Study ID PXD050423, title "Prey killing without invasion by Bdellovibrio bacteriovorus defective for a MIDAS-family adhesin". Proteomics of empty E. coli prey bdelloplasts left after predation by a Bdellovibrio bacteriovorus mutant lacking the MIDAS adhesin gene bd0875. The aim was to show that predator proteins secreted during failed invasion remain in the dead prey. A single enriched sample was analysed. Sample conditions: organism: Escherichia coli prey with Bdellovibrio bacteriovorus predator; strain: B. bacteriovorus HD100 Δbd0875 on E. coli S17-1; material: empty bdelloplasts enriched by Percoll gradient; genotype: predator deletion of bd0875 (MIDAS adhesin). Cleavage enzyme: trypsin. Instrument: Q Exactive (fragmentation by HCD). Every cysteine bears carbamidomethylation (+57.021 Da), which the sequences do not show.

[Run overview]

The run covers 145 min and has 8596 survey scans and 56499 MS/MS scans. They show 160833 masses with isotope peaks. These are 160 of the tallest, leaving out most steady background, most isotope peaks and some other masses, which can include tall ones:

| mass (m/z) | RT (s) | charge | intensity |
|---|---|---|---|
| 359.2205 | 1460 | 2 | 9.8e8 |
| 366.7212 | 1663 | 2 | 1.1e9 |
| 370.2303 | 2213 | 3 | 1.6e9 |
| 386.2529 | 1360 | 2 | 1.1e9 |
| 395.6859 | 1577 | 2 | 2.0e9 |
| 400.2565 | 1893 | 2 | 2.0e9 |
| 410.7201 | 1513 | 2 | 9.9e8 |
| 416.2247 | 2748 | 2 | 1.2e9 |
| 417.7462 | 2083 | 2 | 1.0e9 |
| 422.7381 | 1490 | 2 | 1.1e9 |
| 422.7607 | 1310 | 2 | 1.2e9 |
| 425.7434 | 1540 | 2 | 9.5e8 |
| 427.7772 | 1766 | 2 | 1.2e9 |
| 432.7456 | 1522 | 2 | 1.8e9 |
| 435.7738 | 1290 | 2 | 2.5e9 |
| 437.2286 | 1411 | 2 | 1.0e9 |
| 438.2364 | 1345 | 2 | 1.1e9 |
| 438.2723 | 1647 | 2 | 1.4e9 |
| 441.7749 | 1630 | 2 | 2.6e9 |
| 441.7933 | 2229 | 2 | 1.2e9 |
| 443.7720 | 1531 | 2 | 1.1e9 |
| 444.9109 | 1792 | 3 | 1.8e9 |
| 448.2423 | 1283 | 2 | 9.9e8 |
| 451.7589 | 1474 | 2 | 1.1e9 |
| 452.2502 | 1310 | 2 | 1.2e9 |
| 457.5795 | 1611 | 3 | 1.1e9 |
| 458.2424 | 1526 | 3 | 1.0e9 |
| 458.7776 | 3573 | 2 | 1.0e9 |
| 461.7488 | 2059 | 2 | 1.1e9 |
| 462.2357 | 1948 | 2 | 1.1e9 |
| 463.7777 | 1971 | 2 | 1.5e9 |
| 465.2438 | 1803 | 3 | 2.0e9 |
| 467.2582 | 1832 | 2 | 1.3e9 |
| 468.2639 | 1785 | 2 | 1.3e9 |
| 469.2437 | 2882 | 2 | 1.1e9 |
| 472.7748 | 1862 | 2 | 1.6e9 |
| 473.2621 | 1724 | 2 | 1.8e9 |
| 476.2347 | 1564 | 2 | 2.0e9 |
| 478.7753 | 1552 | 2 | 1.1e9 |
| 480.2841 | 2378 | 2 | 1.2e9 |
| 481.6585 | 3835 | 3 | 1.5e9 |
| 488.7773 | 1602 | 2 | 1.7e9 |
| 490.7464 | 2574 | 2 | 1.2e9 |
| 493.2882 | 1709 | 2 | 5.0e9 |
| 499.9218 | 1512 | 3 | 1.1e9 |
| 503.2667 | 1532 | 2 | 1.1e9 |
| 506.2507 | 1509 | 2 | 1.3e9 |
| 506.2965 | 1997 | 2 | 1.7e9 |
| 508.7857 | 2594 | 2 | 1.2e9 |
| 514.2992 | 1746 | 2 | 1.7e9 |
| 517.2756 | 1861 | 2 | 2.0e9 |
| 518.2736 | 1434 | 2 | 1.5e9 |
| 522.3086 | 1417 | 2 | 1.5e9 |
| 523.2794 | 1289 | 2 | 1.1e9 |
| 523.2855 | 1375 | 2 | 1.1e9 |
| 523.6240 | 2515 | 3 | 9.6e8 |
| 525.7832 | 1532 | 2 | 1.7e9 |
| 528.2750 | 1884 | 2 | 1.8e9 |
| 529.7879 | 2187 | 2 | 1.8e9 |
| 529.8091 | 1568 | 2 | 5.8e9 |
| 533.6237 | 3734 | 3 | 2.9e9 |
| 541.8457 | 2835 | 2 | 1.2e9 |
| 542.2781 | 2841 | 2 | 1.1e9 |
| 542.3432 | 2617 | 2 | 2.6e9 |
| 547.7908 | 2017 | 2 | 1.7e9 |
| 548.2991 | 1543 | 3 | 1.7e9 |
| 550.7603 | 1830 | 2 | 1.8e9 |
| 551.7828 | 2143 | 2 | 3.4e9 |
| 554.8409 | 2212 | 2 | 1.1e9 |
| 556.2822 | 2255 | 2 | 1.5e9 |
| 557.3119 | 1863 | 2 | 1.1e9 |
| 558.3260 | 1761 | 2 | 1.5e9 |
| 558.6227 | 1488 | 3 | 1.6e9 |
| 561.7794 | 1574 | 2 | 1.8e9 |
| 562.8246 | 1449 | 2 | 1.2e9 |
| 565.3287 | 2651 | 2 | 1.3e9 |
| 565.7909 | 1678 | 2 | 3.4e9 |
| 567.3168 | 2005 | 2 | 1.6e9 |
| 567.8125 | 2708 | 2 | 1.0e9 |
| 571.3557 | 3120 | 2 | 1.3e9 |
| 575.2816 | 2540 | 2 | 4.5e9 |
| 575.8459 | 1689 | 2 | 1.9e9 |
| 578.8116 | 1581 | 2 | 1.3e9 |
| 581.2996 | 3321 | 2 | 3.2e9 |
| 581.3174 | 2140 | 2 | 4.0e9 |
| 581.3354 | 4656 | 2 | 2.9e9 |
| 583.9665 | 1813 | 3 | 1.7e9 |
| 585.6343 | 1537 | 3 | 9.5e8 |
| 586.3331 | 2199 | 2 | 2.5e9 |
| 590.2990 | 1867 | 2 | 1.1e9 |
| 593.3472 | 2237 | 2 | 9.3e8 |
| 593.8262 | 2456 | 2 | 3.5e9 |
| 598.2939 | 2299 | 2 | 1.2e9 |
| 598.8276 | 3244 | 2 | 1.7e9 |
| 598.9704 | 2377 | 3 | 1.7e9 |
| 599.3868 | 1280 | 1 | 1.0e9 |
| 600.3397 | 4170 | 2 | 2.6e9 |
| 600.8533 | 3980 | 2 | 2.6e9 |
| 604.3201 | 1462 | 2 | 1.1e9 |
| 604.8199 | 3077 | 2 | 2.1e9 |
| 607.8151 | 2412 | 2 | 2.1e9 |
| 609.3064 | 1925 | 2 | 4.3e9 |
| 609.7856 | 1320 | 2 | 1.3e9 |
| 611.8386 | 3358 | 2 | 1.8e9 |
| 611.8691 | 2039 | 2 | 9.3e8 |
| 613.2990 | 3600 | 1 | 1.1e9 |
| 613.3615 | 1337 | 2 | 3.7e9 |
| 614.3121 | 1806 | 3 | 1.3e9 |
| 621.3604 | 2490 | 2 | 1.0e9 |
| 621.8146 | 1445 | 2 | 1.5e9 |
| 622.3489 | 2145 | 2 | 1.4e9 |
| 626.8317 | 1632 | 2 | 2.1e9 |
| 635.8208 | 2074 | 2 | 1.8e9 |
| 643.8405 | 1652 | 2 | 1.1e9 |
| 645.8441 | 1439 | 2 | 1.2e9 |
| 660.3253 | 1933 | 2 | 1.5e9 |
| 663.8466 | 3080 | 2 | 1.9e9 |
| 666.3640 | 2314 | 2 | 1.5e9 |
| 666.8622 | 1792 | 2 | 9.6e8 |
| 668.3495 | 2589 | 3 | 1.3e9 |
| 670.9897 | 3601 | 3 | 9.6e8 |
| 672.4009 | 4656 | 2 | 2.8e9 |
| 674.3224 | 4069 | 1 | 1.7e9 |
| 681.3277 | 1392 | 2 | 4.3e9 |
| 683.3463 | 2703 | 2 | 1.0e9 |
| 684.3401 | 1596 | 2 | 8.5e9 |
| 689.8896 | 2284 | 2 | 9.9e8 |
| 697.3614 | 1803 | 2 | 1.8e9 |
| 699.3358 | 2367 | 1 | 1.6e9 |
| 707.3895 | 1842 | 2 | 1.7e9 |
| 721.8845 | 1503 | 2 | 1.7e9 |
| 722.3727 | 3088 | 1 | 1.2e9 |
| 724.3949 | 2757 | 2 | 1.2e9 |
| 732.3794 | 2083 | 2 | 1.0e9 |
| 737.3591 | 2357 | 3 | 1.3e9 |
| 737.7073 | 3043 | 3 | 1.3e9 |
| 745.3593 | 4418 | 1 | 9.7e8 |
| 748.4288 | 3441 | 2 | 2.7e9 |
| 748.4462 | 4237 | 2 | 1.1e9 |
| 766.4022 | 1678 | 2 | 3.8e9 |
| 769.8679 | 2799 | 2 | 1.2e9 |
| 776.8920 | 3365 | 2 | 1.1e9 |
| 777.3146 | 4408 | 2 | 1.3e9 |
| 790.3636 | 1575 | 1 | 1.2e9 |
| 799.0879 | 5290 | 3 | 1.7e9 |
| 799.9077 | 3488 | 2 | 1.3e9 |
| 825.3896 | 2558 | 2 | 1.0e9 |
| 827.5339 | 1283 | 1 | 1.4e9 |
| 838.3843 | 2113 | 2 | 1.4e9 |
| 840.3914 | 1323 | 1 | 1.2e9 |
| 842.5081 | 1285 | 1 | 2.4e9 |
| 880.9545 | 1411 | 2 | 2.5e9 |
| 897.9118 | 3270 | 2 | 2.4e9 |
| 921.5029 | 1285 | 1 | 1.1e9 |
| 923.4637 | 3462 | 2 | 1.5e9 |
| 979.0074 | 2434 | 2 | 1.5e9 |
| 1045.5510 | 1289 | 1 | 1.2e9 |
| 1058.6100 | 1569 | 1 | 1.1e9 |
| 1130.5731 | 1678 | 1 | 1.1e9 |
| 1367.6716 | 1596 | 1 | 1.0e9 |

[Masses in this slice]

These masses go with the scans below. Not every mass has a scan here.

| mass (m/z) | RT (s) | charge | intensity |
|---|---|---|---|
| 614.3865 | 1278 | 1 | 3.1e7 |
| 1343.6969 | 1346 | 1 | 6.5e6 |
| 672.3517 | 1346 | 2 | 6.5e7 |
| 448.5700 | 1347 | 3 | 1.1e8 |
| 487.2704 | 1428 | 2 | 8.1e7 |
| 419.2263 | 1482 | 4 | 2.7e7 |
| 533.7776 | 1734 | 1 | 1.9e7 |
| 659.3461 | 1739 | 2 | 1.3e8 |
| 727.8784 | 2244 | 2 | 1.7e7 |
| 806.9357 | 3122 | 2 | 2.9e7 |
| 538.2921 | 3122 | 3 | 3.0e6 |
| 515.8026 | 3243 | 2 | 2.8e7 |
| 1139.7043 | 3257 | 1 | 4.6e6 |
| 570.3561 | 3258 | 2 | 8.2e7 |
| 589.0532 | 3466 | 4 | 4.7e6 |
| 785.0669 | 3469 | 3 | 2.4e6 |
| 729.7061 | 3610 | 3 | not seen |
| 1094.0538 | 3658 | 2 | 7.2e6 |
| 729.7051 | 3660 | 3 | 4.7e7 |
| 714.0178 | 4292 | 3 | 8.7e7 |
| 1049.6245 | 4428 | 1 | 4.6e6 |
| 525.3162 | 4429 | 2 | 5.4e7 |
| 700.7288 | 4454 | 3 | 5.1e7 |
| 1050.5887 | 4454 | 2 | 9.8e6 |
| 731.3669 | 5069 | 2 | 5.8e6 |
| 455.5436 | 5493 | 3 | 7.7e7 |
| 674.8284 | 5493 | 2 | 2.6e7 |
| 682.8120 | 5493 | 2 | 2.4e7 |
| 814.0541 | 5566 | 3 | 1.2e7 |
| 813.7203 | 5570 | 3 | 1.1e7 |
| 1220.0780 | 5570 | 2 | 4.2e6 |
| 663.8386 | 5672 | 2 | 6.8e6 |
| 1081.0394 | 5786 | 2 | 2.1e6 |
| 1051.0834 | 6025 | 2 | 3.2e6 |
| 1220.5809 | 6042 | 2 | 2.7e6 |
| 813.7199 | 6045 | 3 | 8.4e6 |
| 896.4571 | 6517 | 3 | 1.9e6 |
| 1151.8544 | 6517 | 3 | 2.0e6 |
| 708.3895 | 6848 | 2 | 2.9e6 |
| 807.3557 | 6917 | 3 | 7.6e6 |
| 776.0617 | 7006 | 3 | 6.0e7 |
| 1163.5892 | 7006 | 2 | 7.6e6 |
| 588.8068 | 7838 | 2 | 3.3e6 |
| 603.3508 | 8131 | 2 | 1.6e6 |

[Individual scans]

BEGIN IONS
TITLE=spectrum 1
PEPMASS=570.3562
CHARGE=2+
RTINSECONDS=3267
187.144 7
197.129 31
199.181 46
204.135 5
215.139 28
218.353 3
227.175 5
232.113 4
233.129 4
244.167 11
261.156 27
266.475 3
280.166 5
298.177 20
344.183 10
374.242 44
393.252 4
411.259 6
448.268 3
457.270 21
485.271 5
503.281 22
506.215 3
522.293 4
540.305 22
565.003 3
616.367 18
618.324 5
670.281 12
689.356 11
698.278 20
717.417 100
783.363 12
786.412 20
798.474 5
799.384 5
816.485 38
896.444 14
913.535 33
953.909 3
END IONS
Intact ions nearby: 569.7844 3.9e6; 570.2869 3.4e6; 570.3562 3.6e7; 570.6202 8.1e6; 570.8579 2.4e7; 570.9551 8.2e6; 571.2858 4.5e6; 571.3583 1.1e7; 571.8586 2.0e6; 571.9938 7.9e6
Explained peaks: 204.14 y2, 261.16 y3, 374.24 y4, 503.28 y5, 616.37 y6, 717.42 y7, 816.49 y8, 913.54 y9, 457.27 y9++, 227.18 b2, 485.27 y5-H2O, 798.47 y8-H2O, 448.27 y9-H2O++, 199.18 a2, 187.14 internal TL-CO, 197.13 internal PV, 215.14 internal TL, 280.17 internal PVT-H2O, 298.18 internal PVT, 344.18 internal TLE, 411.26 internal IPVT, 540.31 internal PVTLE
Match: IIPVTLELGGK
Reliability: 99%
Alternative assignments: none in contention

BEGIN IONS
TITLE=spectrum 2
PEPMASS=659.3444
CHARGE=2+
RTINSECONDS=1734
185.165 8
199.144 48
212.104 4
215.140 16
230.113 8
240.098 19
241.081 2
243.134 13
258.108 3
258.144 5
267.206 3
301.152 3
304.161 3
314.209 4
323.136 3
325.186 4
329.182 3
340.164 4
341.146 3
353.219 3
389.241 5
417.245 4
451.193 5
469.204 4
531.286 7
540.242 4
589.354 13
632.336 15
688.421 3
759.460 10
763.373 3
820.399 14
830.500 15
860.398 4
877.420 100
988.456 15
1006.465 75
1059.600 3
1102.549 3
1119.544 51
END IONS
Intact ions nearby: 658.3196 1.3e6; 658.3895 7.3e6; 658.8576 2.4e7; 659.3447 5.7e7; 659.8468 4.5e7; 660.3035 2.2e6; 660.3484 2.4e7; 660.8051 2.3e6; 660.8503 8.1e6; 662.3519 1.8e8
Explained peaks: no ion series assigned
Match: none found
Some peaks fit a peptide that may have been co-isolated: EQTQAAVSLLEK/2 at m/z 658.86, with 258.11 b2, 389.24 y3, 589.35 y5, 688.42 y6, 759.46 y7, 830.50 y8, 1059.60 y10

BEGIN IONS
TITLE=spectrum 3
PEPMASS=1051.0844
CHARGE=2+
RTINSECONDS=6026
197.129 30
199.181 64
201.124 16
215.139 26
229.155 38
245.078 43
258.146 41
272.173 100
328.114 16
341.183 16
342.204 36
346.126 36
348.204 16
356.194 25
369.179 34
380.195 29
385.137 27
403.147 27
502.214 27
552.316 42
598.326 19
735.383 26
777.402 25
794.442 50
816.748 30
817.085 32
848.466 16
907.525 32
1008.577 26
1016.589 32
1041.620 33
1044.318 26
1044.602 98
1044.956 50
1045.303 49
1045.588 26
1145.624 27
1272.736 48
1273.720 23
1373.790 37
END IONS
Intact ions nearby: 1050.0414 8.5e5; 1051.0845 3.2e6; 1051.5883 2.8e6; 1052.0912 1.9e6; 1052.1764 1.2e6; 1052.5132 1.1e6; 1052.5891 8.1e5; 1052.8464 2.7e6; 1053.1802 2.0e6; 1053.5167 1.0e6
Explained peaks: 229.16 y2, 1272.74 y11, 1373.79 y12, 342.20 b3, 348.20 y3-H2O, 199.18 a2
Match: LIDETGVTPVINQIELHPL
Reliability: 60%
Alternative assignments: none in contention

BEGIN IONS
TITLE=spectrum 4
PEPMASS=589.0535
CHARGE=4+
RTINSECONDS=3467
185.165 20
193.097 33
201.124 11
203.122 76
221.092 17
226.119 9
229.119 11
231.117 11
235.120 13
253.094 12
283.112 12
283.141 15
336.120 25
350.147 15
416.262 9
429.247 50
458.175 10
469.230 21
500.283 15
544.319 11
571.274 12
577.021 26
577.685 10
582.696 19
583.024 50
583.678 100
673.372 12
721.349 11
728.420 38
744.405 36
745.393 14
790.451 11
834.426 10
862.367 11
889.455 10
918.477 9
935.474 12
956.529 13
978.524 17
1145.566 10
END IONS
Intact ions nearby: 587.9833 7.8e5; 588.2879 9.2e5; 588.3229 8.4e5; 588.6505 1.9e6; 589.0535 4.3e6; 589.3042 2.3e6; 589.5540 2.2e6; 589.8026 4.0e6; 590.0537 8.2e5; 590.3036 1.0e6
Explained peaks: 429.25 y4, 500.28 y5, 744.41 y7, 978.52 y9, 231.12 b2, 203.12 a2, 226.12 internal APG, 283.14 internal PGQ, 350.15 internal PDH
Match: MVGLLPDHVSYYPHMLAPGQK
Reliability: 90%
Alternative assignments: none in contention

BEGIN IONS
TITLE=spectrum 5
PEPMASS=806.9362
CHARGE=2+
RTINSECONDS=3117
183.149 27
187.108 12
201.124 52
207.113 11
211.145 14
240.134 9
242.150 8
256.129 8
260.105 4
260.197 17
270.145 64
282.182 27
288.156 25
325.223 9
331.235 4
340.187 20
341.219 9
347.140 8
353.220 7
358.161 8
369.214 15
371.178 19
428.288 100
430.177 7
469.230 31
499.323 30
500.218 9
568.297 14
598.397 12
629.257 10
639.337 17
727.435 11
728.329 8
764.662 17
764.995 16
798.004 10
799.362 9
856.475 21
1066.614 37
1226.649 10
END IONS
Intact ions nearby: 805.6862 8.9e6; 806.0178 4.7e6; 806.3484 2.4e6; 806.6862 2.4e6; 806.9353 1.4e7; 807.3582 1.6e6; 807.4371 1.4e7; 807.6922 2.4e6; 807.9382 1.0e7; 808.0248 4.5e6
Explained peaks: 260.20 y2, 331.24 y3, 428.29 y4, 499.32 y5, 598.40 y6, 727.44 y7, 856.48 y8, 1066.61 y10, 1226.65 y11, 201.12 b2, 288.16 b3, 270.15 b3-H2O, 369.21 b4-H2O, 183.15 internal PI-CO, 187.11 internal VS, 211.15 internal PI, 240.13 internal APA, 260.11 internal VC, 282.18 internal PAI, 340.19 internal PIE, 347.14 internal SVC, 353.22 internal APAI, 358.16 internal EEV, 371.18 internal CPI, 469.23 internal PIEE, 500.22 internal CPIE, 568.30 internal PIEEV, 639.34 internal PIEEVA
Match: TVSVCPIEEVAPAIK
Reliability: 99%
Alternative assignments: none in contention

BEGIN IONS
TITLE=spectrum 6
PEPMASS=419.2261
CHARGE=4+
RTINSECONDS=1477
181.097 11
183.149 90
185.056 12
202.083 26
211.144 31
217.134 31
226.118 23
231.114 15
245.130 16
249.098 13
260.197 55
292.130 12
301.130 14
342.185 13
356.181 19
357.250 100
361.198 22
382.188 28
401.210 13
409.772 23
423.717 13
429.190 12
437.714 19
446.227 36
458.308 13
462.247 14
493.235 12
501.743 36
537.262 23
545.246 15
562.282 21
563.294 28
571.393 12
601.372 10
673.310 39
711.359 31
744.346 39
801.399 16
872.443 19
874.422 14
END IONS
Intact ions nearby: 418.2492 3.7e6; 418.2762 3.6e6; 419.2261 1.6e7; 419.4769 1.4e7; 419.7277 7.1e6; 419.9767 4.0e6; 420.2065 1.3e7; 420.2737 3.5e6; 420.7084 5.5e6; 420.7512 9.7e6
Explained peaks: 260.20 y2, 357.25 y3, 601.37 y5, 202.08 b2, 711.36 b6, 356.18 b6++, 874.42 b7, 437.71 b7++, 501.74 b8++, 537.26 b9++, 185.06 b2-NH3, 493.24 b8-NH3++, 382.19 internal PFH, 429.19 internal HYQ, 673.31 internal PFHYQ, 744.35 internal PFHYQA
Match: SNKPFHYQAPFPLK
Reliability: 99%
Alternative assignments: none in contention

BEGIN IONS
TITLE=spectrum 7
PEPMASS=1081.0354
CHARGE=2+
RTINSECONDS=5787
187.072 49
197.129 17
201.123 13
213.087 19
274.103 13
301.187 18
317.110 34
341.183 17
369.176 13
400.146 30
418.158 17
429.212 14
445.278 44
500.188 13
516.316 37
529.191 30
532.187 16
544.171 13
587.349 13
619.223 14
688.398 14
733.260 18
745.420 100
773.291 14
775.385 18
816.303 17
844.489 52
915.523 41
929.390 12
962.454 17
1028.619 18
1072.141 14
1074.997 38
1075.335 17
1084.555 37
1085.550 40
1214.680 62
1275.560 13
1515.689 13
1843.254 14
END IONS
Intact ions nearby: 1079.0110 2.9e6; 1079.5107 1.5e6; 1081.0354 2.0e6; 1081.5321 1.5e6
Explained peaks: 445.28 y4, 516.32 y5, 587.35 y6, 688.40 y7, 745.42 y8, 844.49 y9, 915.52 y10, 1028.62 y11, 1214.68 y13, 317.11 b3, 418.16 b4, 733.26 b7, 400.15 b4-H2O, 529.19 b5-H2O, 816.30 b8-H2O, 929.39 b9-H2O, 187.07 internal GE
Match: (carb)-SGETEDATIADLAVGTAAGQIK
Reliability: 80%
Alternative assignments: none in contention

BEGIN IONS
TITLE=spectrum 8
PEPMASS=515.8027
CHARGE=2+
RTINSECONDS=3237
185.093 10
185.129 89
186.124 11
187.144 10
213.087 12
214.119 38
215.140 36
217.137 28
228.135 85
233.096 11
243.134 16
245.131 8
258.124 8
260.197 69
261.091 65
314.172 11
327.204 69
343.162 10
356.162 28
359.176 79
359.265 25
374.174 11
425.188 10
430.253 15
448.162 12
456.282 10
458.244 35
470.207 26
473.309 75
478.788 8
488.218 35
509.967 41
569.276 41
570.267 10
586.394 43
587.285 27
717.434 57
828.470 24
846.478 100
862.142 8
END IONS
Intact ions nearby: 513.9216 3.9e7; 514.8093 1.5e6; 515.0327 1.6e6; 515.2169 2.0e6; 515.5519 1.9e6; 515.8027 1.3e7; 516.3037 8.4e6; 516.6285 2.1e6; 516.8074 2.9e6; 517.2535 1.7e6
Explained peaks: 260.20 y2, 359.27 y3, 473.31 y4, 586.39 y5, 717.43 y6, 846.48 y7, 185.13 b2, 314.17 b3, 456.28 y4-NH3, 828.47 y7-H2O, 327.20 internal INV, 356.16 internal LEM-H2O, 359.18 internal MIN, 374.17 internal LEM, 458.24 internal MINV, 488.22 internal EMIN
Match: ALEMINVLK
Reliability: 99%
Alternative assignments: none in contention

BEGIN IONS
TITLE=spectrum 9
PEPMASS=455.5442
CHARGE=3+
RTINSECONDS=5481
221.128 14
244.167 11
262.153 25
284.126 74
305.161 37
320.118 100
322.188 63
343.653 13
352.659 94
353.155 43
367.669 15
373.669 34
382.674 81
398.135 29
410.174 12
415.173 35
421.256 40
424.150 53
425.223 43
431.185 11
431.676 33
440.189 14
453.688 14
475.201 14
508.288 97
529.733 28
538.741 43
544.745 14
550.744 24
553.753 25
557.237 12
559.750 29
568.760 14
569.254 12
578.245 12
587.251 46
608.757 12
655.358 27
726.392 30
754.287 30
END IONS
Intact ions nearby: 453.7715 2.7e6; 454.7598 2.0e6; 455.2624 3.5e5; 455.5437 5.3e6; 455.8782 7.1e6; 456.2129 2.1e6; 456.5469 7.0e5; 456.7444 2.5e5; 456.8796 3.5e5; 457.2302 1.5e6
Explained peaks: 322.19 y2, 421.26 y3, 508.29 y4, 655.36 y5, 726.39 y6, 440.19 y7++, 568.76 y10++, 305.16 y2-NH3, 431.19 y7-H2O++, 431.68 y7-NH3++, 559.75 y10-H2O++
Match: LDGLSDAFSVFR with a calcium ion in place of two protons (+37.947 Da); the site is not settled
Reliability: 90%
Alternative assignments: none in contention

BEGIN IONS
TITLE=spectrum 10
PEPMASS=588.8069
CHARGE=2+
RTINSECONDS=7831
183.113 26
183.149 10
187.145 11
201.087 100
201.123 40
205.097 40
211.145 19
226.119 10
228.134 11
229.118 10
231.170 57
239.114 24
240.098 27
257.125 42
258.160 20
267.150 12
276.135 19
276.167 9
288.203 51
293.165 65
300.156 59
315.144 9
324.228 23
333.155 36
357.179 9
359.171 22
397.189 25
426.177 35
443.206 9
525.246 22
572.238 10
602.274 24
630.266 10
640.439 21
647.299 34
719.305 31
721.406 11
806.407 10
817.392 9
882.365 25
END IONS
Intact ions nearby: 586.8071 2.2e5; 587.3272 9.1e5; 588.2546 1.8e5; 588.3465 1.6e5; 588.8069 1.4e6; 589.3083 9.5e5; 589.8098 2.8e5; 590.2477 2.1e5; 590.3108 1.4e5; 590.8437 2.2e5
Explained peaks: 231.17 y2, 205.10 b2, 333.16 b3, 647.30 b5, 817.39 b7, 315.14 b3-H2O, 443.21 b4-H2O, 630.27 b5-NH3
Match: GFQQWVAEVL
Reliability: 99%
Alternative assignments: none in contention

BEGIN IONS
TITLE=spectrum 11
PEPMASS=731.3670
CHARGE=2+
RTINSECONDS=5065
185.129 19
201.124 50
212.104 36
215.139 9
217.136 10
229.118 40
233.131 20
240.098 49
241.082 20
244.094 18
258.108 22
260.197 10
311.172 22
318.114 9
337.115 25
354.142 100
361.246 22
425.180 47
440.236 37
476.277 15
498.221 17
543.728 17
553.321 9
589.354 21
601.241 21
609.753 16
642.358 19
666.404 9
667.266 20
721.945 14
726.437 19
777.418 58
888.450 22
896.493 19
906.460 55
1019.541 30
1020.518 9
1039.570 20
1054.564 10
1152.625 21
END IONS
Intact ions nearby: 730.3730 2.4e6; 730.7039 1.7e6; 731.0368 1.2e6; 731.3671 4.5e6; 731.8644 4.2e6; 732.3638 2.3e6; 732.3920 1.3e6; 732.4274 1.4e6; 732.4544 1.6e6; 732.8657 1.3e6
Explained peaks: 260.20 y2, 361.25 y3, 476.28 y4, 589.35 y5, 777.42 y7, 906.46 y8, 1019.54 y9, 258.11 b2, 888.45 y8-H2O, 240.10 b2-H2O, 241.08 b2-NH3, 354.14 b3-H2O, 425.18 b4-H2O, 185.13 internal AL, 201.12 internal LD-CO, 215.14 internal TL, 229.12 internal LD, 318.11 internal EGM
Match: EQNALEGMLDTLK
Reliability: 99%
Alternative assignments: none in contention

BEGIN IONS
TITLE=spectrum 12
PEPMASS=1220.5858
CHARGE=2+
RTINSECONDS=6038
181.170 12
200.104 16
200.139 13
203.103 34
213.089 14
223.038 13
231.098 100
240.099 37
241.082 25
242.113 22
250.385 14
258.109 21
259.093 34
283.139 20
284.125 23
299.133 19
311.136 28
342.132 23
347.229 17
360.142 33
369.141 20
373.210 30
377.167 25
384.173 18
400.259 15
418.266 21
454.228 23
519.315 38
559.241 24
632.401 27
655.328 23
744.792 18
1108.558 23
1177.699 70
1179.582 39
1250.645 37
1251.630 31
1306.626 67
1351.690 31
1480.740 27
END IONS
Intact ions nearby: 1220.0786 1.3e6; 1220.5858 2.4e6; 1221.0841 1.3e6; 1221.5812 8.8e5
Explained peaks: 347.23 y3, 418.27 y4, 519.32 y5, 632.40 y6, 1108.56 y10, 1179.58 y11, 1250.65 y12, 1351.69 y13, 231.10 b2, 360.14 b3, 559.24 b5, 400.26 y4-H2O, 213.09 b2-H2O, 342.13 b3-H2O, 203.10 a2, 200.10 internal QA, 240.10 internal EQ-H2O, 241.08 internal EE-H2O, 258.11 internal EQ, 259.09 internal EE, 373.21 internal TATV
Match: TEEQASSVEQTAASMEQ(deam)ITATVK
Reliability: 90%
Alternative assignments: none in contention

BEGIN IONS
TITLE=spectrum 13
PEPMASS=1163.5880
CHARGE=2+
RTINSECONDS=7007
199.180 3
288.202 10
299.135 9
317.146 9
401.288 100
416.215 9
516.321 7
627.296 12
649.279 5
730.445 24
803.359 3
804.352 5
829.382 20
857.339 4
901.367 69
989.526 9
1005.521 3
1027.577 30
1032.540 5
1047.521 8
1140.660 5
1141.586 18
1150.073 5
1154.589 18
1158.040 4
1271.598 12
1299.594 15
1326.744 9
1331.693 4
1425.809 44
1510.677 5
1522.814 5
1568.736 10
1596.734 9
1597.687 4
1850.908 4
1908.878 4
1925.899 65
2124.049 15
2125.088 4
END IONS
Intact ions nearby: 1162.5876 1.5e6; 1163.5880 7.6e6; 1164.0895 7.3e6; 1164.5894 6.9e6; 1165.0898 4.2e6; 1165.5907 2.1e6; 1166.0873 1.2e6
Explained peaks: 288.20 y2, 401.29 y3, 730.45 y6, 1027.58 y9, 1140.66 y10, 1326.74 y11, 1425.81 y12, 1005.52 y17++, 317.15 b3, 416.22 b4, 901.37 b8, 1299.59 b11, 1596.73 b14, 1925.90 b17, 299.14 b3-H2O, 1908.88 b17-NH3, 1271.60 a11, 1568.74 a14, 1154.59 precursor-H2O++, 627.30 internal PAETLD
Match: STQVYGQDVWLPAETLDLIR plus a sodium ion in place of a proton (+21.982 Da), site not determined
Reliability: 90%
Alternative assignments: none in contention

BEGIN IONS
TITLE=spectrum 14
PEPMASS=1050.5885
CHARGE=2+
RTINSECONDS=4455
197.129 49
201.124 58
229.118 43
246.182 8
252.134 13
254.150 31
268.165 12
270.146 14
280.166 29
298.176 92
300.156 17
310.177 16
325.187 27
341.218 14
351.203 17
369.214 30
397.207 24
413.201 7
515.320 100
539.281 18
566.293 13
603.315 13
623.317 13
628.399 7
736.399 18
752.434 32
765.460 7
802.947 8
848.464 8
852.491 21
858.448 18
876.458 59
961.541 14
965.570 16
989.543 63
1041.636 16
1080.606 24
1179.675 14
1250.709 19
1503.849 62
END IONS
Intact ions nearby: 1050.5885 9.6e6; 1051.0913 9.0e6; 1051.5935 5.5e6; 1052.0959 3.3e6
Explained peaks: 246.18 y2, 515.32 y5, 628.40 y6, 765.46 y7, 852.49 y8, 965.57 y9, 1080.61 y10, 1179.68 y11, 1250.71 y12, 1503.85 y15, 752.43 y15++, 802.95 y16++, 229.12 b2, 300.16 b3, 397.21 b4, 201.12 a2, 369.21 a4, 197.13 internal PV, 252.13 internal PTA-H2O, 254.15 internal PGV, 268.17 internal APV, 270.15 internal PTA, 280.17 internal PVT-H2O, 298.18 internal PVT, 325.19 internal PGVA, 539.28 internal PGVAVD
Match: DIAPVTPGVAVDLSHIPTAVK
Reliability: 99%
Alternative assignments: none in contention

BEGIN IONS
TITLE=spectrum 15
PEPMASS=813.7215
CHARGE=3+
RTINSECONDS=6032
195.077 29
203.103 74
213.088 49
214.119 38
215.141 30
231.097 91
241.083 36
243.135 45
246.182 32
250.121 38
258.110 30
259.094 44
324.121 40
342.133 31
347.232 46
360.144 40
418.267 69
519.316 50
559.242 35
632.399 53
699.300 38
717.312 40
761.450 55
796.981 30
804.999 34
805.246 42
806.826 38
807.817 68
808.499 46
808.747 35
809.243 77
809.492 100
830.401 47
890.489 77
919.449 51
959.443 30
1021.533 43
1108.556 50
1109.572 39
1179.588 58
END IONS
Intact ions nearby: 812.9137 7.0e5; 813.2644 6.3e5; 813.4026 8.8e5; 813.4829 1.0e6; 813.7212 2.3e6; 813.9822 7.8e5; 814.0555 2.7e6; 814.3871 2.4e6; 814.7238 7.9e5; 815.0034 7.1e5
Compared with scan 12, this peptide measures about 1.01 Da lighter. Shared peaks include that scan's b2, b3, b5, y3, y4, y5 and y6.
Explained peaks: 246.18 y2, 347.23 y3, 418.27 y4, 519.32 y5, 632.40 y6, 231.10 b2, 360.14 b3, 559.24 b5, 213.09 b2-H2O, 342.13 b3-H2O, 203.10 a2
Match: TEEQASSVEQTAASMEQITATVK
Reliability: 90%
Alternative assignments: none in contention

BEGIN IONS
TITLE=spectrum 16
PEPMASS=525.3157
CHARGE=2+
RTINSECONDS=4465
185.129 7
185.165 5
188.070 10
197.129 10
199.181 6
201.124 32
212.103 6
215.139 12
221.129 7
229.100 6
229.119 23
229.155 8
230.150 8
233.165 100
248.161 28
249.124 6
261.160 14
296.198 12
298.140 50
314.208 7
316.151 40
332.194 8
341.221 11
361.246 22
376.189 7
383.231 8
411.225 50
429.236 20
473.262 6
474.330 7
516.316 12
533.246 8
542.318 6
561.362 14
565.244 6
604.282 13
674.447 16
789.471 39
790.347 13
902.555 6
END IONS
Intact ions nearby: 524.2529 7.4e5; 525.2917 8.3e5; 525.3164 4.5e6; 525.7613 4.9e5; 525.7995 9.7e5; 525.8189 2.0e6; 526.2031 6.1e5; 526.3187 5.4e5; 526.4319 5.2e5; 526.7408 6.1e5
Explained peaks: 248.16 y2, 361.25 y3, 474.33 y4, 561.36 y5, 674.45 y6, 789.47 y7, 902.56 y8, 261.16 b2, 376.19 b3, 230.15 y2-H2O, 229.16 y4-NH3++, 233.17 a2, 516.32 precursor-H2O++, 197.13 internal IT-H2O, 201.12 internal LS, 215.14 internal IT, 229.12 internal ID, 296.20 internal LSL-H2O, 298.14 internal DLS-H2O, 314.21 internal LSL, 316.15 internal DLS, 429.24 internal IDLS
Match: FIDLSLITK
Reliability: 99%
Alternative assignments: none in contention

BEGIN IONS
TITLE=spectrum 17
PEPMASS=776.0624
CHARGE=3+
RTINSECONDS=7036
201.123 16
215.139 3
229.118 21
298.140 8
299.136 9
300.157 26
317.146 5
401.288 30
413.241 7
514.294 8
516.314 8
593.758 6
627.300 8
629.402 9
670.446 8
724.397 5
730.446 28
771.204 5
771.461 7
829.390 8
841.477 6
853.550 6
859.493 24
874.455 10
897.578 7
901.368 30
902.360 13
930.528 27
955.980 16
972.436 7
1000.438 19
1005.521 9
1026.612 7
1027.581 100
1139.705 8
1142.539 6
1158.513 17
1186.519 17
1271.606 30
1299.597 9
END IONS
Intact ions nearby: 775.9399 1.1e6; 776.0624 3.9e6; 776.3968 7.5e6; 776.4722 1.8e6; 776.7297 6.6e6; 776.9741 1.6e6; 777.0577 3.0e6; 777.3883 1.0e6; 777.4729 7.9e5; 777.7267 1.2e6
The same neutral mass as scan 13, at another charge and at about the same time. The peaks in common include that scan's b3, b8, b11, y3, y6, y9 and y17++.
Explained peaks: 401.29 y3, 516.31 y4, 629.40 y5, 730.45 y6, 859.49 y7, 930.53 y8, 1027.58 y9, 514.29 y9++, 874.46 y15++, 955.98 y16++, 1005.52 y17++, 317.15 b3, 901.37 b8, 1000.44 b9, 1186.52 b10, 1299.60 b11, 841.48 y7-H2O, 299.14 b3-H2O, 972.44 a9, 1271.61 a11, 201.12 internal LD-CO, 215.14 internal TL, 229.12 internal LD, 298.14 internal PAE, 627.30 internal PAETLD
Match: STQVYGQDVWLPAETLDLIR and a sodium ion in place of a proton (+21.982 Da), position not fixed by the fragments
Reliability: 90%
Alternative assignments: none in contention

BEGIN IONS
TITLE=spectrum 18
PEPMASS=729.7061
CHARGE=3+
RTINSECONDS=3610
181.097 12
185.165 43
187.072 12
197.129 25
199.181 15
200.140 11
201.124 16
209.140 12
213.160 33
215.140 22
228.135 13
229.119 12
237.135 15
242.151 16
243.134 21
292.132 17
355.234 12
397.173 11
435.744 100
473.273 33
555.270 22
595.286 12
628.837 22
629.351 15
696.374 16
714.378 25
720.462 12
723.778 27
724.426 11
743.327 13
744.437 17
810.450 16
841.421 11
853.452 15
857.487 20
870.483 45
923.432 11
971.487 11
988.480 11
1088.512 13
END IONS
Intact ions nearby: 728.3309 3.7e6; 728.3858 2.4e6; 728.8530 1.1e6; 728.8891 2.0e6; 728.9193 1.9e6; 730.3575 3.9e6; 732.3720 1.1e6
Explained peaks: 870.48 y7, 435.74 y7++, 628.84 y11++, 213.16 b2, 988.48 b9, 853.45 y7-NH3, 185.17 a2, 696.37 internal PEEAIR
Match: LVIEMETN(deam)GTIDPEEAIRR
Reliability: 55%
Alternative assignments: none in contention

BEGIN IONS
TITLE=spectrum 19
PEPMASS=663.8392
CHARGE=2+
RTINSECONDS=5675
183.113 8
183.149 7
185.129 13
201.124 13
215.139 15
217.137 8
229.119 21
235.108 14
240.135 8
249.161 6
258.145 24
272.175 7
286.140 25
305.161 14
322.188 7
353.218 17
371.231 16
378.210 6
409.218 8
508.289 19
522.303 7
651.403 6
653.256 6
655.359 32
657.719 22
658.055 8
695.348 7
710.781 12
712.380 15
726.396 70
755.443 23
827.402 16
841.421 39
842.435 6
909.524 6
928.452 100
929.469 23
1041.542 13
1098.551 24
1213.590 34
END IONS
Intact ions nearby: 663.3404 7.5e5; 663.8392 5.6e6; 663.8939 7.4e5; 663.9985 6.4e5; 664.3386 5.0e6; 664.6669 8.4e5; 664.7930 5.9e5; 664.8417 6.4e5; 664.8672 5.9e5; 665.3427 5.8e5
Compared with scan 9, the neutral mass is about 37.95 Da lighter. The peaks in common include that scan's y2, y4, y5 and y6.
Explained peaks: 322.19 y2, 508.29 y4, 655.36 y5, 726.40 y6, 841.42 y7, 928.45 y8, 1041.54 y9, 1098.55 y10, 1213.59 y11, 229.12 b2, 286.14 b3, 305.16 y2-NH3, 201.12 a2, 258.15 a3, 235.11 internal FS
Match: LDGLSDAFSVFR
Reliability: 99%
Alternative assignments: none in contention

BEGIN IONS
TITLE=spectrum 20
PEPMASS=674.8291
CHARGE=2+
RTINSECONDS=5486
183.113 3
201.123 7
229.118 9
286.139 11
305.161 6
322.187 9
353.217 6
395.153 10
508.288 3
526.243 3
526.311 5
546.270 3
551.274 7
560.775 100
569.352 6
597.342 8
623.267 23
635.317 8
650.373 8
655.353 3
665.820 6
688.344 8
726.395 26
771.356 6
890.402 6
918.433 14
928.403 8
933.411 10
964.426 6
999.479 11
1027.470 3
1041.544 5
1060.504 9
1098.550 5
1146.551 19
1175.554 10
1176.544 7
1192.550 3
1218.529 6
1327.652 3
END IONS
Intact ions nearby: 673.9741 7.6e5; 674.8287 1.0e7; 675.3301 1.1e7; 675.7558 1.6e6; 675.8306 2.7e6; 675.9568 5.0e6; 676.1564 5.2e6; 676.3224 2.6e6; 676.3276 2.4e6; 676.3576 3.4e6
Relative to scan 19, the neutral mass is about 21.98 Da heavier. Shared peaks include that scan's y2, y4, y5, y6, y9 and y10.
Explained peaks: 322.19 y2, 508.29 y4, 655.35 y5, 726.40 y6, 1041.54 y9, 1098.55 y10, 623.27 b6, 928.40 b9, 1027.47 b10, 305.16 y2-NH3, 1218.53 y11-NH3, 999.48 a10, 665.82 precursor-H2O++, 395.15 internal D(na)GLS
Match: LDGLSDAFSVFR with a sodium ion in place of a proton (+21.982 Da); the site is not settled
Reliability: 90%
Alternative assignments: none in contention

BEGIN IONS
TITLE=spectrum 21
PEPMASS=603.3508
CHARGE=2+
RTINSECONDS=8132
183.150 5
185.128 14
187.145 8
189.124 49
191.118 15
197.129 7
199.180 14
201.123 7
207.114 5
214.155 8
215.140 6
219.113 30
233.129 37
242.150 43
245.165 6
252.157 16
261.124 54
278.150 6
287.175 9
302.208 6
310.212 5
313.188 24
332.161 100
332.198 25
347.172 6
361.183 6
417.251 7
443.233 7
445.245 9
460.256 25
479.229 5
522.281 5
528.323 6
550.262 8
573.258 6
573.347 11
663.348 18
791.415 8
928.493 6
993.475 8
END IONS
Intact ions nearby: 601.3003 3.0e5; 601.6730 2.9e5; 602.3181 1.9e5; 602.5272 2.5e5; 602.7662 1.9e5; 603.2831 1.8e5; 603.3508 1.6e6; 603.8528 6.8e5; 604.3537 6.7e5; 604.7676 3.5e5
Explained peaks: 189.12 y2, 302.21 y3, 219.11 b2, 332.20 b3, 460.26 b4, 573.35 b5, 443.23 b4-NH3, 191.12 a2, 242.15 internal ALG, 313.19 internal AIQ, 332.16 internal PYA, 445.25 internal IPYA
Match: FAIQIPYALGI
Reliability: 99%
Alternative assignments: none in contention

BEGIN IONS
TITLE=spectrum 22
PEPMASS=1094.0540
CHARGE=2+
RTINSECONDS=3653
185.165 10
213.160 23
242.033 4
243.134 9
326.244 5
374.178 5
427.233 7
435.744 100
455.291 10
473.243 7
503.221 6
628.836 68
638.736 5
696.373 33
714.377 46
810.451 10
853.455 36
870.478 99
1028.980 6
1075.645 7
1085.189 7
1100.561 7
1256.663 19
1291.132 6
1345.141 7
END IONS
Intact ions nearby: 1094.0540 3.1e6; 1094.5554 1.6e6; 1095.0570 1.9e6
Explained peaks: 870.48 y7, 1256.66 y11, 628.84 y11++, 213.16 b2, 326.24 b3, 455.29 b4, 853.46 y7-NH3, 185.17 a2, 243.13 internal IE, 374.18 internal IEM, 473.24 internal VIEM, 503.22 internal IEME, 696.37 internal PEEAIR
Match: LVIEMETN(deam)GTIDPEEAIRR
Reliability: 90%
Alternative assignments: none in contention

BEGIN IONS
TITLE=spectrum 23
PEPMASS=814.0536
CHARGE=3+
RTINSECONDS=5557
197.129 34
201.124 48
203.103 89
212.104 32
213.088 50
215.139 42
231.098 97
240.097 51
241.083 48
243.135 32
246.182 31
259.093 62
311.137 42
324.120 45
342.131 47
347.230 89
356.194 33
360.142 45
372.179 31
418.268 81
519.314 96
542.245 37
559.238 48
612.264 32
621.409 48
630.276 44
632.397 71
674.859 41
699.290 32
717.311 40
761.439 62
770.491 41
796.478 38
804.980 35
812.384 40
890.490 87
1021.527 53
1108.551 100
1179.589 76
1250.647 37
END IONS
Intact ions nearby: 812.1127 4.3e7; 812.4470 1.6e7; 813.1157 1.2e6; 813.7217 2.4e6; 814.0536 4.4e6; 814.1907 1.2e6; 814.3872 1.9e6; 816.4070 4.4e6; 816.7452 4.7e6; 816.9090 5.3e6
Same neutral mass as scan 12, at another charge, but 8 min earlier. Recurring here: that scan's b5, y3, y4, y5, y6, y10, y11 and y12.
Explained peaks: 246.18 y2, 347.23 y3, 418.27 y4, 519.31 y5, 632.40 y6, 761.44 y7, 890.49 y8, 1021.53 y9, 1108.55 y10, 1179.59 y11, 1250.65 y12, 231.10 b2, 360.14 b3, 559.24 b5, 201.12 y4-NH3++, 213.09 b2-H2O, 342.13 b3-H2O, 203.10 a2, 197.13 internal IT-H2O, 215.14 internal IT, 241.08 internal EE-H2O, 243.14 internal Q(deam)I, 259.09 internal EE, 372.18 internal EQ(deam)I
Match: TEEQASSVEQTAASMEQ(deam)ITATVK
Reliability: 99%
Alternative assignments: none in contention

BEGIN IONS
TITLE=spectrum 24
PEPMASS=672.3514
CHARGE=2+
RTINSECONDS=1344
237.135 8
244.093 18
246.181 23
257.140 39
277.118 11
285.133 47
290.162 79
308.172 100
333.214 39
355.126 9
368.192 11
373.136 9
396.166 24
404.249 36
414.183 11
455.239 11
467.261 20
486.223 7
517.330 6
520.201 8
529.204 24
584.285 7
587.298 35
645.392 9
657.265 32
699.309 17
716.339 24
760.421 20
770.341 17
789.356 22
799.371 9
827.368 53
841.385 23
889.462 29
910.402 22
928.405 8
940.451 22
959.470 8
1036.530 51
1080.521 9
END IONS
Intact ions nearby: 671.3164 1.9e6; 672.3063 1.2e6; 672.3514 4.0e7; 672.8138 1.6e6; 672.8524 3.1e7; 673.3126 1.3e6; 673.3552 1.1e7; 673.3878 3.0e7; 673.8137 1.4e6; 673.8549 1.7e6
Explained peaks: 246.18 y2, 333.21 y3, 404.25 y4, 517.33 y5, 645.39 y6, 760.42 y7, 889.46 y8, 1036.53 y9, 587.30 y10++, 308.17 b3, 455.24 b4, 584.29 b5, 699.31 b6, 827.37 b7, 414.18 b7++, 940.45 b8, 290.16 b3-H2O, 799.37 a7, 237.14 internal VH, 244.09 internal DQ, 257.14 internal HF-CO, 277.12 internal FE, 285.13 internal HF, 355.13 internal EDQ-H2O, 373.14 internal EDQ, 520.20 internal FEDQ, 529.20 internal HFED
Match: AVHFEDQLASVK
Reliability: 99%
Alternative assignments: none in contention

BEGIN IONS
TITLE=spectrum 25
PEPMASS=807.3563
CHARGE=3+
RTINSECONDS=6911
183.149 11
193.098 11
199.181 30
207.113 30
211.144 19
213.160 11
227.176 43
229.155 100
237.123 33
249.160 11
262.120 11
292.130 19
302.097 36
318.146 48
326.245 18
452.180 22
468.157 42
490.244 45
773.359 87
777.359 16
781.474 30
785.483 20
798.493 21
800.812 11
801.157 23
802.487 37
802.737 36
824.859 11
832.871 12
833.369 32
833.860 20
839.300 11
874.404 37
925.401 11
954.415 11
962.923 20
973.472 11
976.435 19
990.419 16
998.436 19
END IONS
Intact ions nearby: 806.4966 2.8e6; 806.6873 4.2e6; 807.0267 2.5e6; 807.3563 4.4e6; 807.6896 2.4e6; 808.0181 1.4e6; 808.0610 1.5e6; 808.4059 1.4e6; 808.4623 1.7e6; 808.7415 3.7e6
Explained peaks: 490.24 y3, 773.36 y6, 874.40 y7, 973.47 y8, 302.10 b3, 292.13 internal FSG
Match: DGEVTDFNFSGFEVTPADWER isolated at M+2
Reliability: 80%
Alternative assignments: DGEVTDFN(deam)FSGFEVTPADWER isolated at M+1 - 10%

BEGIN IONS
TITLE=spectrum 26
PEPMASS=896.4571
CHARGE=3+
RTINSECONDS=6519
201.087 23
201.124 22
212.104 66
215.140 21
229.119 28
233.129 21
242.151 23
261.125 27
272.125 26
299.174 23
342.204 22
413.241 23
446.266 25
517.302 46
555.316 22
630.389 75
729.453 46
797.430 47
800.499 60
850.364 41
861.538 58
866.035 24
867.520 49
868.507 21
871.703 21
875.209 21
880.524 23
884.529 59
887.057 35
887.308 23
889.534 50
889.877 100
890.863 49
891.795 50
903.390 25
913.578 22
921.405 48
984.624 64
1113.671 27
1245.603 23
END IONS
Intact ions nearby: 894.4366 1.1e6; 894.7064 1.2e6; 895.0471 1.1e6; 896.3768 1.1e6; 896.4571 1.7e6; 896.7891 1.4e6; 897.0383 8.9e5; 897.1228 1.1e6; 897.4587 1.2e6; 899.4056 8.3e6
Explained peaks: 446.27 y4, 517.30 y5, 630.39 y6, 729.45 y7, 800.50 y8, 913.58 y9, 984.62 y10, 1113.67 y11, 850.36 b9, 921.41 b10, 1245.60 b13, 903.39 b10-H2O, 272.13 internal VGD, 413.24 internal VIAE
Match: TAVGDEGGYAPNLGSNAEALAVIAEAVK
Reliability: 90%
Alternative assignments: none in contention

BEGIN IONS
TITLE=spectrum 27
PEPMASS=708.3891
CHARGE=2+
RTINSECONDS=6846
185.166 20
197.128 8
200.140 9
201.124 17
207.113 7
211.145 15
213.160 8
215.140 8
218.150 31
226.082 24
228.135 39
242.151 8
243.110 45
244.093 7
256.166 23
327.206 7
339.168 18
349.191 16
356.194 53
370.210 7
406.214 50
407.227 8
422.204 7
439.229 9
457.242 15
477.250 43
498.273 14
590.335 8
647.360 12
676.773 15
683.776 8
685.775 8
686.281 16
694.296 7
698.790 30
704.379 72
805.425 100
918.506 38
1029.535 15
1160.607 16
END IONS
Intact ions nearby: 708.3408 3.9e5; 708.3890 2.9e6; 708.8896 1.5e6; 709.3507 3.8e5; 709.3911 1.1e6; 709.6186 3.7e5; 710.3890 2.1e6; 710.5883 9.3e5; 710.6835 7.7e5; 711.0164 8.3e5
Explained peaks: 218.15 y2, 349.19 y3, 406.21 y4, 477.25 y5, 590.34 y6, 647.36 y7, 704.38 y8, 805.43 y9, 918.51 y10, 1160.61 y12, 256.17 b2, 370.21 b3, 498.27 b4, 200.14 y2-H2O, 201.12 y2-NH3, 1029.54 y11-NH3, 197.13 internal LT-H2O, 215.14 internal LT, 228.14 internal IN, 242.15 internal QL, 243.11 internal NQ, 356.19 internal INQ, 457.24 internal NQLT
Match: (carb)-VINQLTGGLAGMAK
Reliability: 85%
Alternative assignments: none in contention

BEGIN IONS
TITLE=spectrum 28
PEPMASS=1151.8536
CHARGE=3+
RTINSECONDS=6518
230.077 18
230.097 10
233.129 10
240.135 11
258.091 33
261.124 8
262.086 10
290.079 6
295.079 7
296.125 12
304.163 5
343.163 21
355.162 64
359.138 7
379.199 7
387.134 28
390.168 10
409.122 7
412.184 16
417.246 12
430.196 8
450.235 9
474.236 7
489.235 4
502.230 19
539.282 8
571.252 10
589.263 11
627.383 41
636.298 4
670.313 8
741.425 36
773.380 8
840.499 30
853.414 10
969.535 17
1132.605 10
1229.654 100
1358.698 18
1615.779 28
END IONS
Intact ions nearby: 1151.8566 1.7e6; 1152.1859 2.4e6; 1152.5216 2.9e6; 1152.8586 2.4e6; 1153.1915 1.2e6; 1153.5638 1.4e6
Explained peaks: 304.16 y2, 417.25 y3, 627.38 y5, 741.43 y6, 840.50 y7, 969.54 y8, 1132.61 y9, 1229.65 y10, 1358.70 y11, 1615.78 y13, 230.08 b2, 343.16 b3, 430.20 b4, 412.18 b4-H2O, 230.10 internal PC-CO, 233.13 internal PY-CO, 258.09 internal PC, 261.12 internal PY, 262.09 internal NM(ox), 290.08 internal CE, 295.08 internal M(ox)M(ox), 359.14 internal TPC, 387.13 internal PCE, 390.17 internal EPY, 409.12 internal NM(ox)M(ox), 489.24 internal PYEV
Match: NDLSYAGNFLNM(ox)M(ox)FSTPCEPYEVNPILER
Reliability: 90%
Alternative assignments: none in contention

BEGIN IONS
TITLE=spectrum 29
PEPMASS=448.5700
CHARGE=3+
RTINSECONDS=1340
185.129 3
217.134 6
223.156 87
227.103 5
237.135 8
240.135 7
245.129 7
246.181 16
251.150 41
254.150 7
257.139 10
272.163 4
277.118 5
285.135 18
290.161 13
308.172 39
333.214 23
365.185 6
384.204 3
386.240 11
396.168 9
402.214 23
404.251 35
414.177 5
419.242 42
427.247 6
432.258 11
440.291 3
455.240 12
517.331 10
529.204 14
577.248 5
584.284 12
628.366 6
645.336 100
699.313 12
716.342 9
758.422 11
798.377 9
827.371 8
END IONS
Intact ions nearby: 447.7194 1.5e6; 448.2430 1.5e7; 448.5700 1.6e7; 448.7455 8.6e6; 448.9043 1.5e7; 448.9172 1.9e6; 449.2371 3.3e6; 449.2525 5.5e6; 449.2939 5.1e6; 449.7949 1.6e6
Same neutral mass as scan 24, in a different charge state and at about the same time. Recurring here: scan 24's b4, b5, b6, b7, y2, y3, y4 and y5.
Explained peaks: 246.18 y2, 333.21 y3, 404.25 y4, 517.33 y5, 308.17 b3, 455.24 b4, 584.28 b5, 699.31 b6, 827.37 b7, 386.24 y4-H2O, 628.37 y6-NH3, 290.16 b3-H2O, 427.25 a4, 254.15 internal LAS-H2O, 272.16 internal LAS, 384.20 internal VHF, 396.17 internal HFE-H2O, 414.18 internal HFE, 529.20 internal HFED
Match: AVHFEDQLASVK
Reliability: 99%
Alternative assignments: none in contention

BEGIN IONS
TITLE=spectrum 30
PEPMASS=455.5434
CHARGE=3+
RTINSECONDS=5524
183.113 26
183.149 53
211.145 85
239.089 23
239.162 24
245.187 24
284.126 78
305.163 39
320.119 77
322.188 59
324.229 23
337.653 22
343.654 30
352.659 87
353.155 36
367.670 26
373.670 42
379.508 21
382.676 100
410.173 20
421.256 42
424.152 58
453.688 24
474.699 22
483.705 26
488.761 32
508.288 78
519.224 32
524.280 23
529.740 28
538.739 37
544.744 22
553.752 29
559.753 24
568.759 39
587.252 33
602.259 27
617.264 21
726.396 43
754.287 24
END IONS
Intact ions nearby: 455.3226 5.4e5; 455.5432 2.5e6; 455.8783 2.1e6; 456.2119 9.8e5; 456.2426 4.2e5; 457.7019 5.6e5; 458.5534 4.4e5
The same precursor as scan 9. The peaks in common include scan 9's y2, y3, y4, y6 and y10++.
Explained peaks: 322.19 y2, 421.26 y3, 508.29 y4, 726.40 y6, 483.71 y8++, 568.76 y10++, 379.51 y10+++, 305.16 y2-NH3, 474.70 y8-H2O++, 559.75 y10-H2O++, 617.26 y11-H2O++
Match: LDGLSDAFSVFR with a calcium ion in place of two protons (+37.947 Da) (unlocalised)
Reliability: 90%
Alternative assignments: none in contention

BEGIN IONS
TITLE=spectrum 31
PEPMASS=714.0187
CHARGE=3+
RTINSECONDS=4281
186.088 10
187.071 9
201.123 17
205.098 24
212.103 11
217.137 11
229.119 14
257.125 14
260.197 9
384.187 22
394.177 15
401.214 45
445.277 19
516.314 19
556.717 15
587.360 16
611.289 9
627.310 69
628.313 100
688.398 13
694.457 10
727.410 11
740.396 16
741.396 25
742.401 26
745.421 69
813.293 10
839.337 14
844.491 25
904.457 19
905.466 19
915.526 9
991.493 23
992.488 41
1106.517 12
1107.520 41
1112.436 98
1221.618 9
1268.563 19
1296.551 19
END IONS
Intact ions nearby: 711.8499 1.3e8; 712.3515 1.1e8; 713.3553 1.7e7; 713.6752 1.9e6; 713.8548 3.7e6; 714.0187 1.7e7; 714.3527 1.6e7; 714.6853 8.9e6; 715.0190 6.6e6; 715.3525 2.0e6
Explained peaks: 260.20 y2, 445.28 y4, 516.31 y5, 688.40 y7, 745.42 y8, 844.49 y9, 915.53 y10, 813.29 b8, 1112.44 b11, 1296.55 b13, 727.41 y8-H2O, 1268.56 a13, 257.13 internal AGQ
Match: SGETEDATIADLAVGTAAGQIK and a sodium ion in place of a proton (+21.982 Da), position not fixed by the fragments
Reliability: 40%
Alternative assignments: none in contention

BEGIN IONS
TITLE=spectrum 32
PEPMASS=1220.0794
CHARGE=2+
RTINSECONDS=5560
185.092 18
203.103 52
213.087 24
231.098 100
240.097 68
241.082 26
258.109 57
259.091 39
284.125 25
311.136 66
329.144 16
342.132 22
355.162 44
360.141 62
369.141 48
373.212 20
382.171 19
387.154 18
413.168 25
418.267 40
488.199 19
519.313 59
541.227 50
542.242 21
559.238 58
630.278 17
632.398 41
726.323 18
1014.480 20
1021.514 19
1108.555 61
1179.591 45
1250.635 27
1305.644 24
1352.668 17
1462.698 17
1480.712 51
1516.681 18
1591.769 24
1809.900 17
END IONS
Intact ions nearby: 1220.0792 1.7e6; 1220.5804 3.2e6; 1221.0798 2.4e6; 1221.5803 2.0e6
Same neutral mass as scan 15, in a different charge state, but 8 min earlier. The peaks in common include scan 15's b2, b3, b5, y4, y5 and y6.
Explained peaks: 418.27 y4, 519.31 y5, 632.40 y6, 231.10 b2, 360.14 b3, 488.20 b4, 559.24 b5, 213.09 b2-H2O, 342.13 b3-H2O, 541.23 b5-H2O, 203.10 a2, 311.14 internal EQA-H2O, 329.14 internal EQA, 369.14 internal EEQ-H2O, 373.21 internal TATV, 387.15 internal EEQ
Match: TEEQASSVEQTAASMEQITATVK
Reliability: 90%
Alternative assignments: none in contention

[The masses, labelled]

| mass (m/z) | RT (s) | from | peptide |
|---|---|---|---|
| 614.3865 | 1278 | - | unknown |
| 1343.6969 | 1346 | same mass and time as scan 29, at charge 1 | AVHFEDQLASVK |
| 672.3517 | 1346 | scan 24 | AVHFEDQLASVK |
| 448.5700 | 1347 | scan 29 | AVHFEDQLASVK |
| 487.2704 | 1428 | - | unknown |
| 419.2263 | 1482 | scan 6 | SNKPFHYQAPFPLK |
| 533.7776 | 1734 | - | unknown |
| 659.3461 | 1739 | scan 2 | unknown |
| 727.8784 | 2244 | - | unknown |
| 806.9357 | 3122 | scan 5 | TVSVCPIEEVAPAIK |
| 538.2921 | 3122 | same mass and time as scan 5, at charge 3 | TVSVCPIEEVAPAIK |
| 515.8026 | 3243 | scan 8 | ALEMINVLK |
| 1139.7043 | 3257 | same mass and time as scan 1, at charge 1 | IIPVTLELGGK |
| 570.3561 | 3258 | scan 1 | IIPVTLELGGK |
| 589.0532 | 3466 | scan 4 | MVGLLPDHVSYYPHMLAPGQK |
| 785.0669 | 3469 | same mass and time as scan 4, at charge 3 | MVGLLPDHVSYYPHMLAPGQK |
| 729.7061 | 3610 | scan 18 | LVIEMETN(deam)GTIDPEEAIRR (uncertain) |
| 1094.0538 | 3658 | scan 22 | LVIEMETN(deam)GTIDPEEAIRR |
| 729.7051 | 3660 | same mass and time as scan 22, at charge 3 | LVIEMETN(deam)GTIDPEEAIRR |
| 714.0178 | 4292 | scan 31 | SGETEDATIADLAVGTAAGQIK with a sodium ion in place of a proton (+21.982 Da); the site is not settled (only a guess) |
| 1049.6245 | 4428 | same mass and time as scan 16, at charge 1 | FIDLSLITK |
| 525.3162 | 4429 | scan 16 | FIDLSLITK |
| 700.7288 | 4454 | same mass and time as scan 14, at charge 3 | DIAPVTPGVAVDLSHIPTAVK |
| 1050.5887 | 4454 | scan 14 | DIAPVTPGVAVDLSHIPTAVK |
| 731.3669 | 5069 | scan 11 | EQNALEGMLDTLK |
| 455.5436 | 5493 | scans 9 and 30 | LDGLSDAFSVFR + a calcium ion in place of two protons (+37.947 Da) (site open) |
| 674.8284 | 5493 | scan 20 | LDGLSDAFSVFR with a sodium ion in place of a proton (+21.982 Da) (unlocalised) |
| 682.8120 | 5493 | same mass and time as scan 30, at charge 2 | LDGLSDAFSVFR with a calcium ion in place of two protons (+37.947 Da); the site is not settled |
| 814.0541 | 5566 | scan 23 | TEEQASSVEQTAASMEQ(deam)ITATVK |
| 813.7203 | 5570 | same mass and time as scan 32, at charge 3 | TEEQASSVEQTAASMEQITATVK |
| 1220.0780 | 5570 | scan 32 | TEEQASSVEQTAASMEQITATVK |
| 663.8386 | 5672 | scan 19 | LDGLSDAFSVFR |
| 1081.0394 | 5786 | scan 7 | (carb)-SGETEDATIADLAVGTAAGQIK (uncertain) |
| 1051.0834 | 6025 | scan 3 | LIDETGVTPVINQIELHPL (uncertain) |
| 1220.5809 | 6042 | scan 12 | TEEQASSVEQTAASMEQ(deam)ITATVK |
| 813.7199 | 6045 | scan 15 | TEEQASSVEQTAASMEQITATVK |
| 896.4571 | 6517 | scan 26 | TAVGDEGGYAPNLGSNAEALAVIAEAVK |
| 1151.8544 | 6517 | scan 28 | NDLSYAGNFLNM(ox)M(ox)FSTPCEPYEVNPILER |
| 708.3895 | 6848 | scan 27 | (carb)-VINQLTGGLAGMAK |
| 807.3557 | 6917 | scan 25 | DGEVTDFNFSGFEVTPADWER isolated at M+2 (uncertain) |
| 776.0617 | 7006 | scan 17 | STQVYGQDVWLPAETLDLIR + a sodium ion in place of a proton (+21.982 Da) (site open) |
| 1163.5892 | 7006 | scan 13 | STQVYGQDVWLPAETLDLIR with a sodium ion in place of a proton (+21.982 Da) (unlocalised) |
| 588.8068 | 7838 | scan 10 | GFQQWVAEVL |
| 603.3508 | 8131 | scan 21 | FAIQIPYALGI |